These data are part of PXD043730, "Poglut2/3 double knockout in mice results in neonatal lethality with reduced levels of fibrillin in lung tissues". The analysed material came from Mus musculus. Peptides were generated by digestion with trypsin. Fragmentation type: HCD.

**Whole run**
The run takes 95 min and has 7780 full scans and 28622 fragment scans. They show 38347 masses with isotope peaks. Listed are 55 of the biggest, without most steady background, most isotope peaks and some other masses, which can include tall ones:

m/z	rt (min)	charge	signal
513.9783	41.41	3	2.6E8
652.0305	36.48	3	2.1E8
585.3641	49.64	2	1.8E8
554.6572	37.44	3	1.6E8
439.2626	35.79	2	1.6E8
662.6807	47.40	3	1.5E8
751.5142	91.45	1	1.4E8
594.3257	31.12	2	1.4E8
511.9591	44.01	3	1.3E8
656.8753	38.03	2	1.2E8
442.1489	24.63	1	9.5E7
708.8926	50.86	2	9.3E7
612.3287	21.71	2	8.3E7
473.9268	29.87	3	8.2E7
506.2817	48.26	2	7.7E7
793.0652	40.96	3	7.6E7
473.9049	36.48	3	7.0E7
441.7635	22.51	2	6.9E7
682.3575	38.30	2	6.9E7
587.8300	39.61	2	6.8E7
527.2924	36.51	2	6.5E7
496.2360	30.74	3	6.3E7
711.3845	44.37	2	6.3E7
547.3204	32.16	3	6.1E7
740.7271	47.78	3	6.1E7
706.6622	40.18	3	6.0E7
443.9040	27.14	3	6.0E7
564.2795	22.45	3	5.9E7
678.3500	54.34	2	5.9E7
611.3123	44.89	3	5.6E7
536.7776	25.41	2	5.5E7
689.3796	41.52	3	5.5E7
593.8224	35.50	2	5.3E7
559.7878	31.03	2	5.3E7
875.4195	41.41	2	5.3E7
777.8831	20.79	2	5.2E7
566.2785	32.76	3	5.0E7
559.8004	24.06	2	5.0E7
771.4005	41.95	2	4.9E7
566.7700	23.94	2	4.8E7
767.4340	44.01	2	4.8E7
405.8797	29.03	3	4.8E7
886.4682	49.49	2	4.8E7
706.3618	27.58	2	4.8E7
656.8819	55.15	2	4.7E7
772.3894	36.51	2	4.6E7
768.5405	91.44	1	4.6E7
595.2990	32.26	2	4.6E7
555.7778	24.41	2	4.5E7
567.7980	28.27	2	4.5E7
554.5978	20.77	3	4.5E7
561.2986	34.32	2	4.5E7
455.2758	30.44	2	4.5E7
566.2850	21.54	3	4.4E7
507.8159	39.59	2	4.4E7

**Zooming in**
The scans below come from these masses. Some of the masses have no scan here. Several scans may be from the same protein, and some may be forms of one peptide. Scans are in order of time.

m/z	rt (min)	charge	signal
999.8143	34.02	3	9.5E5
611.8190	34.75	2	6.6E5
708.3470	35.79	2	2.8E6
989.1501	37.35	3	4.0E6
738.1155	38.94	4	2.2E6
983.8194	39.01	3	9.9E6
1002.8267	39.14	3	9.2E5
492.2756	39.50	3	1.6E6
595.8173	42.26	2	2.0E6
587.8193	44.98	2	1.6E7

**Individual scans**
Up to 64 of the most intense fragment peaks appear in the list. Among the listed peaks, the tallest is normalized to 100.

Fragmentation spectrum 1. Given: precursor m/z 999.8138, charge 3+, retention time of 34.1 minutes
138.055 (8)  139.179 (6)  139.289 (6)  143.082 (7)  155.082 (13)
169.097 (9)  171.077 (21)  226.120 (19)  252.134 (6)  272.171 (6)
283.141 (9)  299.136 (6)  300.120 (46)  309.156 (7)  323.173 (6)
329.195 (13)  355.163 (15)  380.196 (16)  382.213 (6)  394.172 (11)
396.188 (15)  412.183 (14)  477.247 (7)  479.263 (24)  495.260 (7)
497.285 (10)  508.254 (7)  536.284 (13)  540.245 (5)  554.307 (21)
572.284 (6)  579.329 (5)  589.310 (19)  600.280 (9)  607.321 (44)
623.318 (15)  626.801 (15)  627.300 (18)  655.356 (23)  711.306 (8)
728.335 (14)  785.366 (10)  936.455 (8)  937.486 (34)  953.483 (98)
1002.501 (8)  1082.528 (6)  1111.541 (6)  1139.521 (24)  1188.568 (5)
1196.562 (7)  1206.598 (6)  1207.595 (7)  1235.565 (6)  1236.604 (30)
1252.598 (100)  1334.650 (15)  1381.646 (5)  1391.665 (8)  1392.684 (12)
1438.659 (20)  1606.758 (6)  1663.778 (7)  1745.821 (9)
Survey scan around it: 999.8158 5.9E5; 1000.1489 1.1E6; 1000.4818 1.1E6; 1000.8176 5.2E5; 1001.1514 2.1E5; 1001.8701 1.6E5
Identified fragments:
internal-P(+15.99)G-CO 143.082
b2 155.082
internal-PA 169.097
internal-P(+15.99)G 171.077
internal-PQ 226.120
b3 252.134
y2 272.171
internal-GPQ 283.141
internal-P(+15.99)GQ 299.136
internal-GEP(+15.99) 300.120
b4 309.156
internal-PPGA 323.173
y3 329.195
internal-PAGE 355.163
b5 380.196
internal-P(+15.99)GPQ 396.188
y10(2+) 477.247
b6 479.263
y5 497.285
b7 536.284
y6 554.307
a8 579.329
b8-H2O 589.310
internal-P(+15.99)GPQGF 600.280
b8 607.321
y13(2+) 626.801
y13(2+) 13C 627.300
y7 655.356
y10-NH3 936.455
y10 953.483
b12 1002.501
y11 1082.528
y24(2+) 1139.521
b14-H2O 1188.568
b14 1206.598
b14 13C 1207.595
y13-NH3 1235.565
y13 1252.598
b15 1334.650
y14 1381.646
b16 1391.665
y15 1438.659
y17 1606.758
y18 1663.778
b20 1745.821
Proposed peptide: GPPGAVGAP(+15.99)GPQGFQGPAGEP(+15.99)GEP(+15.99)GQTGPAGPR
Confidence in the match: likely
Close rivals: n/a

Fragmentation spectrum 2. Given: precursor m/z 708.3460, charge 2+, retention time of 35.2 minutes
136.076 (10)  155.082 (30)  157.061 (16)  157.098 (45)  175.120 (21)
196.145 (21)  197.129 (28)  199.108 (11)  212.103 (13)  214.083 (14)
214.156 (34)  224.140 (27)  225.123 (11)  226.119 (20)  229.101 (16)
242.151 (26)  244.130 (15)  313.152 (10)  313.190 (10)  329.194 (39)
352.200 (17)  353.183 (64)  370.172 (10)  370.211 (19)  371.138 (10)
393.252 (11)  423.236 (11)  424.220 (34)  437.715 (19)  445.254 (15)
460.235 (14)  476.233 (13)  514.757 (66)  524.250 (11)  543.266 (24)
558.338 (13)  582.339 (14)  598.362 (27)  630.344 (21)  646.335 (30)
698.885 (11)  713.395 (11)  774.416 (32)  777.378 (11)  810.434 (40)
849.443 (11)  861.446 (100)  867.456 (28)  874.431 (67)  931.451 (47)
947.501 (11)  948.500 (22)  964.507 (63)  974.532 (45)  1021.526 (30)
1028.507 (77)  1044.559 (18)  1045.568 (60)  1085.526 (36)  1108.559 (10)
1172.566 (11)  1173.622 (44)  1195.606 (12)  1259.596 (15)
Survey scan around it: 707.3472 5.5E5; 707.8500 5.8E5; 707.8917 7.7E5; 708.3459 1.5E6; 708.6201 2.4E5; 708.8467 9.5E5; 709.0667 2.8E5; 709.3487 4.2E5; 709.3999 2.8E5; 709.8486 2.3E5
Identified fragments:
b2 157.098
y1 175.120
internal-GPG 212.103
b3-H2O 226.119
b3 244.130
b4-H2O 313.152
y3 329.194
b5-H2O 370.172
y8(2+) 437.715
y4 460.235
y10(2+) 514.757
b7-H2O 524.250
y11(2+) 543.266
y6 630.344
y7 777.378
y8-CH4SO 810.434
y9-CH4SO 867.456
y8 874.431
y9 931.451
y10-CH4SO 964.507
y11-CH4SO 1021.526
y10 1028.507
y11 1085.526
y12-CH4SO 1108.559
y12 1172.566
y13 1259.596
Proposed peptide: GVSSGPGPM(+15.99)GLMGPR
Confidence in the match: toss-up
Close rivals: GVSSGPGPMGLM(+15.99)GPR (toss-up)

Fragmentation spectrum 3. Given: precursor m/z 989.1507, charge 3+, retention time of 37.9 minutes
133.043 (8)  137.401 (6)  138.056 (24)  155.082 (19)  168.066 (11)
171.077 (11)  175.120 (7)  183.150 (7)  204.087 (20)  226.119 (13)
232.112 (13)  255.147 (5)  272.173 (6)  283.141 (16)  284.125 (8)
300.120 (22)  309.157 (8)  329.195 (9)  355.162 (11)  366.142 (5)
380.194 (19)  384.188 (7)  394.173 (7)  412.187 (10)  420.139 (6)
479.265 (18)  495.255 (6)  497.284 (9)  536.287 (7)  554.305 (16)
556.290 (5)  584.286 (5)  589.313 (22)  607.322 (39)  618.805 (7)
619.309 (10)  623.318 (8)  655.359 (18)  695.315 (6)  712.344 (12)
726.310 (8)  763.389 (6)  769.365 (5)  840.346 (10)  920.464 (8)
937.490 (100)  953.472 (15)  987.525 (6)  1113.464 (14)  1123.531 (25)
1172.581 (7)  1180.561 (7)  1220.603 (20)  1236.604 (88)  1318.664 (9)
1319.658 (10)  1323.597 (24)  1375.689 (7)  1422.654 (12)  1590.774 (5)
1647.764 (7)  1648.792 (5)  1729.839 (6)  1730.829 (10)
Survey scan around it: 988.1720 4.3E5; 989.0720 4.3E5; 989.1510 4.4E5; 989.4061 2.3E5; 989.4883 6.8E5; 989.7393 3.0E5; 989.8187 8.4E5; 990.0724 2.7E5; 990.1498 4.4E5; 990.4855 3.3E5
Identified fragments:
b2 155.082
internal-P(+15.99)G 171.077
y1 175.120
internal-PQ 226.119
y2-NH3 255.147
y2 272.173
internal-GPQ 283.141
internal-GEP 284.125
internal-GEP(+15.99) 300.120
b4 309.157
y3 329.195
internal-PAGE 355.162
b5 380.194
internal-PGQT 384.188
internal-EPGQ 412.187
b6 479.265
y5 497.284
b7 536.287
y6 554.305
internal-PGPQGF 584.286
b8-H2O 589.313
b8 607.322
y13(2+) 618.805
y13(2+) 13C 619.309
y7 655.359
y10-NH3 920.464
y10 937.490
b14-H2O 1172.581
y13 1236.604
b15 1318.664
b15 13C 1319.658
b16 1375.689
y15 1422.654
y17 1590.774
y18 1647.764
b20 1729.839
b20 13C 1730.829
Proposed peptide: GPPGAVGAPGPQGFQGPAGEP(+15.99)GEPGQTGPAGPR
Confidence in the match: likely
Close rivals: n/a

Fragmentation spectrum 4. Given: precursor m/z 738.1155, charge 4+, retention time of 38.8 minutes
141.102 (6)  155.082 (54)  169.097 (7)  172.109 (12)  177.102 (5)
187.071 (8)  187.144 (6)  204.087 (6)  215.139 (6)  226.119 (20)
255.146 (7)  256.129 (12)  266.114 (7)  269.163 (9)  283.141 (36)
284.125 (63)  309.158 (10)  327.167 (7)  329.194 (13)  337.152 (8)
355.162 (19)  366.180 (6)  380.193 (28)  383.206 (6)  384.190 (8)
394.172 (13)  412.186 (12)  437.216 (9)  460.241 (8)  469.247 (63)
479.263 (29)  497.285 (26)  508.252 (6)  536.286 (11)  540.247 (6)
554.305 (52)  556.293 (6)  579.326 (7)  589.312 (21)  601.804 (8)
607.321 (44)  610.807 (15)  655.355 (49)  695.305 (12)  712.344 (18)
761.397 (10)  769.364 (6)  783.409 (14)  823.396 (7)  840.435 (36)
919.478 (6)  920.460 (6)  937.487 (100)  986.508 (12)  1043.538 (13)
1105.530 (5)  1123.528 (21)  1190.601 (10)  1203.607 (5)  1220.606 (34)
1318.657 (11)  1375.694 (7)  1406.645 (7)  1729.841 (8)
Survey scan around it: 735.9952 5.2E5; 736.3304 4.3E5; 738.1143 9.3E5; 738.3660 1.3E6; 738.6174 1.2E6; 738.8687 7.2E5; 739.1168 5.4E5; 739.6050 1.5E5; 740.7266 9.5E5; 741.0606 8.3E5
Identified fragments:
internal-AP-CO 141.102
b2 155.082
internal-AP 169.097
internal-GE 187.071
internal-PQ 226.119
y2-NH3 255.146
internal-TGP 256.129
internal-GEP-H2O 266.114
internal-GPQ 283.141
internal-GEP 284.125
b4 309.158
internal-TGPA 327.167
y3 329.194
internal-PAGE 355.162
b5 380.193
y4-NH3 383.206
internal-PGQT 384.190
internal-EPGQ 412.186
internal-PGPQG 437.216
y10-H2O(2+) 460.241
y10(2+) 469.247
b6 479.263
y5 497.285
b7 536.286
y6 554.305
a8 579.326
b8-H2O 589.312
y13-H2O(2+) 601.804
b8 607.321
y13(2+) 610.807
y7 655.355
b10 761.397
y8 783.409
y9 840.435
y10-H2O 919.478
y10-NH3 920.460
y10 937.487
b12 986.508
b13 1043.538
b14 1190.601
y13 1220.606
b15 1318.657
b20 1729.841
Proposed peptide: GPPGAVGAPGPQGFQGPAGEPGEPGQTGPAGPR
Confidence in the match: near certain
Close rivals: n/a

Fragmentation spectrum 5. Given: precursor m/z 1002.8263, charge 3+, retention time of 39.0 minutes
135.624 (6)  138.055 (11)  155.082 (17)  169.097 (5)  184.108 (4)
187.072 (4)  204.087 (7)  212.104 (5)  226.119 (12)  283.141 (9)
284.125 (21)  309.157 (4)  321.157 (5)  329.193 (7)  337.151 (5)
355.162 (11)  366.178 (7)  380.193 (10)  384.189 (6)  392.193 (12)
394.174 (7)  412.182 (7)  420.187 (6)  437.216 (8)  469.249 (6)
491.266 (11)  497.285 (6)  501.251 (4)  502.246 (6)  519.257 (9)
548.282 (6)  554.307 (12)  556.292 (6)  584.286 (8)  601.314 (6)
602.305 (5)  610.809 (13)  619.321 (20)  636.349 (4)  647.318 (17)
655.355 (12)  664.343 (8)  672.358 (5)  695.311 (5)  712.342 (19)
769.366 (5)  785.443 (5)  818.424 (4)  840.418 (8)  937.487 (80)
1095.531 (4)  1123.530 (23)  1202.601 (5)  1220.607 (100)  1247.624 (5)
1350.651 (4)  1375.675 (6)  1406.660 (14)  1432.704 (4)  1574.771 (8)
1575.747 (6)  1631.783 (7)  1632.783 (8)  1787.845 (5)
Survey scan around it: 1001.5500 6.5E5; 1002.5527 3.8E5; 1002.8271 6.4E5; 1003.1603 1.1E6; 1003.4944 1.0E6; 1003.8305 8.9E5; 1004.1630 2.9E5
Identified fragments:
internal-PG 155.082
internal-AP 169.097
a2 184.108
internal-GE 187.072
b2 212.104
internal-PQ 226.119
internal-GPQ 283.141
internal-GEP 284.125
b3 309.157
y3 329.193
internal-PAGE 355.162
b4 366.178
internal-PGPQ 380.193
internal-PGQT 384.189
internal-EPGQ 412.182
b5 437.216
y10(2+) 469.249
y5 497.285
y6 554.307
internal-PGPQGF 584.286
y13(2+) 610.809
a8 636.349
y7 655.355
b8 664.343
b10 818.424
y10 937.487
y13-H2O 1202.601
y13 1220.607
b14 1247.624
b15 1375.675
y15 1406.660
b16 1432.704
y17 1574.771
y18 1631.783
y18 13C 1632.783
Proposed peptide: (+57.02)-GPPGAVGAPGPQGFQGPAGEPGEPGQTGPAGPR
Confidence in the match: toss-up
Close rivals: n/a

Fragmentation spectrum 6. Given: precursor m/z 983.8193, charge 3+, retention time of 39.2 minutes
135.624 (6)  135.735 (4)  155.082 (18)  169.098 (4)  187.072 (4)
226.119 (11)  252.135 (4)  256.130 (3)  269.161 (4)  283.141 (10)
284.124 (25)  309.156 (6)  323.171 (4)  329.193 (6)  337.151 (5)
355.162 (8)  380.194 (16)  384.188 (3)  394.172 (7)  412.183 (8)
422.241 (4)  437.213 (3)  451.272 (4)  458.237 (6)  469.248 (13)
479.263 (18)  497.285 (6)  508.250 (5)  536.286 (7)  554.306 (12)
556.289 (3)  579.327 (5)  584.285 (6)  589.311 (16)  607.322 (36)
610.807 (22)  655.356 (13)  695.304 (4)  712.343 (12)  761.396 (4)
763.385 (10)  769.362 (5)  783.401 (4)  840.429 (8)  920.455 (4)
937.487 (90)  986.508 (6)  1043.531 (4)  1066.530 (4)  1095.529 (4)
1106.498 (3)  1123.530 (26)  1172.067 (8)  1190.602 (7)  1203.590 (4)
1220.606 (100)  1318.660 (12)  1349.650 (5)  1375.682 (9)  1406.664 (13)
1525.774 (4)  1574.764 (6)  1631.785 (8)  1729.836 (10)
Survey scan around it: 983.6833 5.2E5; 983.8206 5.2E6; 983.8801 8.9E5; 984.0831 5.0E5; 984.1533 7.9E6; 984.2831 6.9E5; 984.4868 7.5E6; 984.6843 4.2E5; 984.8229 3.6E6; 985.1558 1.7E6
The same neutral mass as scan 4, in a different charge state and at about the same time. The peaks in common include scan 4's y5, y6, y7, y9, y10, y10(2+), y13 and y13(2+).
Identified fragments:
b2 155.082
internal-AP 169.098
internal-GE 187.072
internal-PQ 226.119
b3 252.135
internal-TGP 256.130
internal-GPQ 283.141
internal-GEP 284.124
b4 309.156
internal-PPGA 323.171
y3 329.193
internal-PAGE 355.162
b5 380.194
internal-PGQT 384.188
internal-EPGQ 412.183
internal-PPGAV 422.241
internal-PGPQG 437.213
y10(2+) 469.248
b6 479.263
y5 497.285
b7 536.286
y6 554.306
a8 579.327
internal-PGPQGF 584.285
b8-H2O 589.311
b8 607.322
y13(2+) 610.807
y7 655.356
b10 761.396
y9 840.429
y10-NH3 920.455
y10 937.487
b12 986.508
b13 1043.531
y11 1066.530
y25(2+) 1172.067
b14 1190.602
y13-NH3 1203.590
y13 1220.606
b15 1318.660
y14 1349.650
b16 1375.682
y15 1406.664
y17 1574.764
y18 1631.785
b20 1729.836
Proposed peptide: GPPGAVGAPGPQGFQGPAGEPGEPGQTGPAGPR
Confidence in the match: near certain
Close rivals: n/a

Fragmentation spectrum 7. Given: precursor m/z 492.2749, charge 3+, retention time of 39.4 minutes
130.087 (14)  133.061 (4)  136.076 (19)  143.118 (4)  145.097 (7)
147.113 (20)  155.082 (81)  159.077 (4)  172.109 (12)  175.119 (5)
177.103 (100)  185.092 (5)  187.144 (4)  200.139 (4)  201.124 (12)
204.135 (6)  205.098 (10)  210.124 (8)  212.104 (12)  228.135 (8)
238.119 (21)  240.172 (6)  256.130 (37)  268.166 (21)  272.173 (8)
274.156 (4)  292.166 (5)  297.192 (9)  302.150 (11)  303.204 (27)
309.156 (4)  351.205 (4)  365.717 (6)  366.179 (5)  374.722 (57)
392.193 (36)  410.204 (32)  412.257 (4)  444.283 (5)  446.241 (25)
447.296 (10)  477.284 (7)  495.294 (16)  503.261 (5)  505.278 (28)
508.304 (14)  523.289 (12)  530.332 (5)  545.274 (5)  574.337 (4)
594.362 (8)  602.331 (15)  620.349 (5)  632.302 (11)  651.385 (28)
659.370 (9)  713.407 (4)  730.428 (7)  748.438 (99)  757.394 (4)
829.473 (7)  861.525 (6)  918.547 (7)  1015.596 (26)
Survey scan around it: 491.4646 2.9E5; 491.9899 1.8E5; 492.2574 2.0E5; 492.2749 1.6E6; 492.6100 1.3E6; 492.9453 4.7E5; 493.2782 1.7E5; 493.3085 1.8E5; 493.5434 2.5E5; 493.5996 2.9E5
Identified fragments: none made
Proposed peptide: no peptide assigned

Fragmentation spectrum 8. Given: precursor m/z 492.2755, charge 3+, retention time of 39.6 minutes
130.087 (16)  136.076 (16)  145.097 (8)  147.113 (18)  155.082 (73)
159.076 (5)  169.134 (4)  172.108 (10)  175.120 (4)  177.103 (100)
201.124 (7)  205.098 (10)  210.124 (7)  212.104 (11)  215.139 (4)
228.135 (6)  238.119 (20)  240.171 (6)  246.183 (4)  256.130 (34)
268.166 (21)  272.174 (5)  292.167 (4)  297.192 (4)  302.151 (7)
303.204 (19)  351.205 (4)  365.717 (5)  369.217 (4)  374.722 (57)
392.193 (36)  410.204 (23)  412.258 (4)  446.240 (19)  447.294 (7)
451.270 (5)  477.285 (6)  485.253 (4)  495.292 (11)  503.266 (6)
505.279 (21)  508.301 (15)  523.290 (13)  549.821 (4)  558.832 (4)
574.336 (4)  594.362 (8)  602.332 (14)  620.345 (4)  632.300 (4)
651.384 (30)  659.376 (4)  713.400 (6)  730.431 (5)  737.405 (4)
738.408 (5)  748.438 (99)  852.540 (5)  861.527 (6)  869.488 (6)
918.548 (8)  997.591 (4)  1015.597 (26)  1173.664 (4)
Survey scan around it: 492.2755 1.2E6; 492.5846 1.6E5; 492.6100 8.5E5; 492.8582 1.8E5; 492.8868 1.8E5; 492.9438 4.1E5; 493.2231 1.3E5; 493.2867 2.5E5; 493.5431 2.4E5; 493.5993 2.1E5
Identified fragments: none made
Proposed peptide: unassigned

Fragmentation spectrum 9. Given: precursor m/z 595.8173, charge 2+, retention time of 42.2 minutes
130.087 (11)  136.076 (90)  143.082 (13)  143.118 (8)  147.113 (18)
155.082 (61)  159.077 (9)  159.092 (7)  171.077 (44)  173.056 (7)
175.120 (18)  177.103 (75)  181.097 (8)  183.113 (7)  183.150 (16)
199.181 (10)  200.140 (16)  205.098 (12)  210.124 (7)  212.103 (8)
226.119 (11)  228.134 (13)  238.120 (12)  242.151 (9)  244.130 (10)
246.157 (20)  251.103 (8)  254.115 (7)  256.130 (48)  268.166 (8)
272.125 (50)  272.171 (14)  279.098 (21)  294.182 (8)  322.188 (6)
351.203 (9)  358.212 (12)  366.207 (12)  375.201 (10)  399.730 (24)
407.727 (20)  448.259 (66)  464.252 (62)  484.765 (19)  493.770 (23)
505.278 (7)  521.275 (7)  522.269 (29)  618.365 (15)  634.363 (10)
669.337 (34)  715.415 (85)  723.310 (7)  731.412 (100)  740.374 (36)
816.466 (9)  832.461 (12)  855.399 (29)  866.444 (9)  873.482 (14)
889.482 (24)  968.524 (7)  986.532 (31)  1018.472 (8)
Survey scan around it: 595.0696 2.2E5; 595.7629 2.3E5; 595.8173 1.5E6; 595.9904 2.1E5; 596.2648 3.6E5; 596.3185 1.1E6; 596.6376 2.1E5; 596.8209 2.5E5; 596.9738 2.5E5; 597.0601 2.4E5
Identified fragments:
y1-NH3 130.087
y1 147.113
a2 177.103
b2 205.098
internal-PGT-H2O 238.120
internal-GTP(+15.99)-H2O 254.115
internal-PGT 256.130
internal-GLP 268.166
internal-GTP(+15.99) 272.125
y2 294.182
y3 351.203
y7(2+) 366.207
y8-H2O(2+) 407.727
y4 448.259
y10-H2O(2+) 484.765
y10(2+) 493.770
y6 618.365
y7 731.412
y8 832.461
y9 889.482
y10-H2O 968.524
y10 986.532
Proposed peptide: GFPGTP(+15.99)GLPGFK
Confidence in the match: long shot
Close rivals: GFP(+15.99)GTPGLPGFK (long shot); GFPGTPGLP(+15.99)GFK (long shot)

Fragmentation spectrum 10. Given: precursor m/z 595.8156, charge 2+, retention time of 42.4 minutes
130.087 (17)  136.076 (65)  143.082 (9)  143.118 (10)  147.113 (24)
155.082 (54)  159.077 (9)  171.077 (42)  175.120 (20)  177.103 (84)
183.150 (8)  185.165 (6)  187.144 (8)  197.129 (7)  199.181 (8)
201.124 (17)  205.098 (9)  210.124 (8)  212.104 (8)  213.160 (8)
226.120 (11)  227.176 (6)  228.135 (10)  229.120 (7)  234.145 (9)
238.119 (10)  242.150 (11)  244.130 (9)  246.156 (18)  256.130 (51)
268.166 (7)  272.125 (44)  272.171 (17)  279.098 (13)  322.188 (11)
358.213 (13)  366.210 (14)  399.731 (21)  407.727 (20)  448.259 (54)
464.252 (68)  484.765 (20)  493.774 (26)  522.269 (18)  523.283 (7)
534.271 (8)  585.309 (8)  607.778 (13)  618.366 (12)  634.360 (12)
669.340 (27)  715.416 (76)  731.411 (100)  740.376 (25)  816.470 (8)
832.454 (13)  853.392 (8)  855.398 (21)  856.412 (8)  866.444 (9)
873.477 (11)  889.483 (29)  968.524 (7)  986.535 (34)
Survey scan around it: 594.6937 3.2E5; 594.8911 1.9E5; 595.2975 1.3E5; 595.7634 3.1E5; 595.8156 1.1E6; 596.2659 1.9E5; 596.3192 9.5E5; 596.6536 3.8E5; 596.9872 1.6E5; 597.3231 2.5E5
Identified fragments:
y1-NH3 130.087
y1 147.113
a2 177.103
b2 205.098
internal-PGT-H2O 238.119
internal-PGT 256.130
internal-PGL 268.166
y7(2+) 366.210
y8-H2O(2+) 407.727
y4 464.252
y10-H2O(2+) 484.765
y10(2+) 493.774
internal-PGLP(+15.99)GF 585.309
y6 634.360
y7 731.411
y8 832.454
y9 889.483
y10-H2O 968.524
y10 986.535
Proposed peptide: GFPGTPGLP(+15.99)GFK
Confidence in the match: toss-up
Close rivals: GFPGTP(+15.99)GLPGFK (long shot)

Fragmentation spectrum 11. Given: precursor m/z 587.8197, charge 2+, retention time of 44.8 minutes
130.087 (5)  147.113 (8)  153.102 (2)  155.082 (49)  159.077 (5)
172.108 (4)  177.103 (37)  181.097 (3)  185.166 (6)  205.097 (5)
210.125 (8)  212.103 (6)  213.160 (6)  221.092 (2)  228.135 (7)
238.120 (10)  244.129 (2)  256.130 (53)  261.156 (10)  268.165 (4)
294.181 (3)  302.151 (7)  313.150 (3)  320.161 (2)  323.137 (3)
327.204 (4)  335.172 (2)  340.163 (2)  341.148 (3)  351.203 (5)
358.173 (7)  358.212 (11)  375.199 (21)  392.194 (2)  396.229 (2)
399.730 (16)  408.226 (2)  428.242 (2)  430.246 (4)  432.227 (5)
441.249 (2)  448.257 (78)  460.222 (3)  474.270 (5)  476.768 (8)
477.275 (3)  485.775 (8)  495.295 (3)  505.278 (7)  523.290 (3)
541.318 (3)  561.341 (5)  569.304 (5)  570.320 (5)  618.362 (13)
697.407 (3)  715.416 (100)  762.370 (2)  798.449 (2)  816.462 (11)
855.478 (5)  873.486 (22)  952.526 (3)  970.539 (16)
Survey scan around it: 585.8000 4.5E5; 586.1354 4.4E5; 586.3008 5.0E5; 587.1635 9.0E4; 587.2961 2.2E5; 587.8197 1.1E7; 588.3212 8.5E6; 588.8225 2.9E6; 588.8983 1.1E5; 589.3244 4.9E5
Identified fragments:
y1-NH3 130.087
y1 147.113
internal-PG 155.082
internal-GT 159.077
a2 177.103
b2 205.097
internal-PGT-H2O 238.120
internal-PGT 256.130
internal-PGL 268.165
y2 294.181
b3 302.151
internal-GTPG 313.150
y3 351.203
y7(2+) 358.212
y8-H2O(2+) 399.730
y9-H2O(2+) 428.242
y4-H2O 430.246
a5 432.227
y4 448.257
b5 460.222
y10-H2O(2+) 476.768
y10(2+) 485.775
internal-PGTPGL 523.290
y5 561.341
y6 618.362
y7 715.416
y8-H2O 798.449
y8 816.462
y9-H2O 855.478
y9 873.486
y10-H2O 952.526
y10 970.539
Proposed peptide: GFPGTPGLPGFK
Confidence in the match: near certain
Close rivals: n/a

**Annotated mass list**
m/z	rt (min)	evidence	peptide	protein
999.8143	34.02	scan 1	GPPGAVGAP(+15.99)GPQGFQGPAGEP(+15.99)GEP(+15.99)GQTGPAGPR (uncertain)	Col1a2, if the peptide is right
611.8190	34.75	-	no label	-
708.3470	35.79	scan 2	GVSSGPGPM(+15.99)GLMGPR (site uncertain)	Col1a2
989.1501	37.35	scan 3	GPPGAVGAPGPQGFQGPAGEP(+15.99)GEPGQTGPAGPR (uncertain)	Col1a2, if the peptide is right
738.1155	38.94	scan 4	GPPGAVGAPGPQGFQGPAGEPGEPGQTGPAGPR	Col1a2
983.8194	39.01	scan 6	GPPGAVGAPGPQGFQGPAGEPGEPGQTGPAGPR	Col1a2
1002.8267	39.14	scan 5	(+57.02)-GPPGAVGAPGPQGFQGPAGEPGEPGQTGPAGPR (only a guess)	Col1a2, if the peptide is right
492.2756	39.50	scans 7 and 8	no label	-
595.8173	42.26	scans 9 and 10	GFPGTPGLP(+15.99)GFK (only a guess)	Col1a2, if the peptide is right
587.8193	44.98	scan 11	GFPGTPGLPGFK	Col1a2

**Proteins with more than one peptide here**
- Scans 2, 4, 6 and 11: 3 peptides of Collagen alpha-2(I) chain (Col1a2, Q01149). These scans cover residues 91-138 and 172-183 of its 1372 residues. Scans 1, 3, 5, 9 and 10 may belong here too.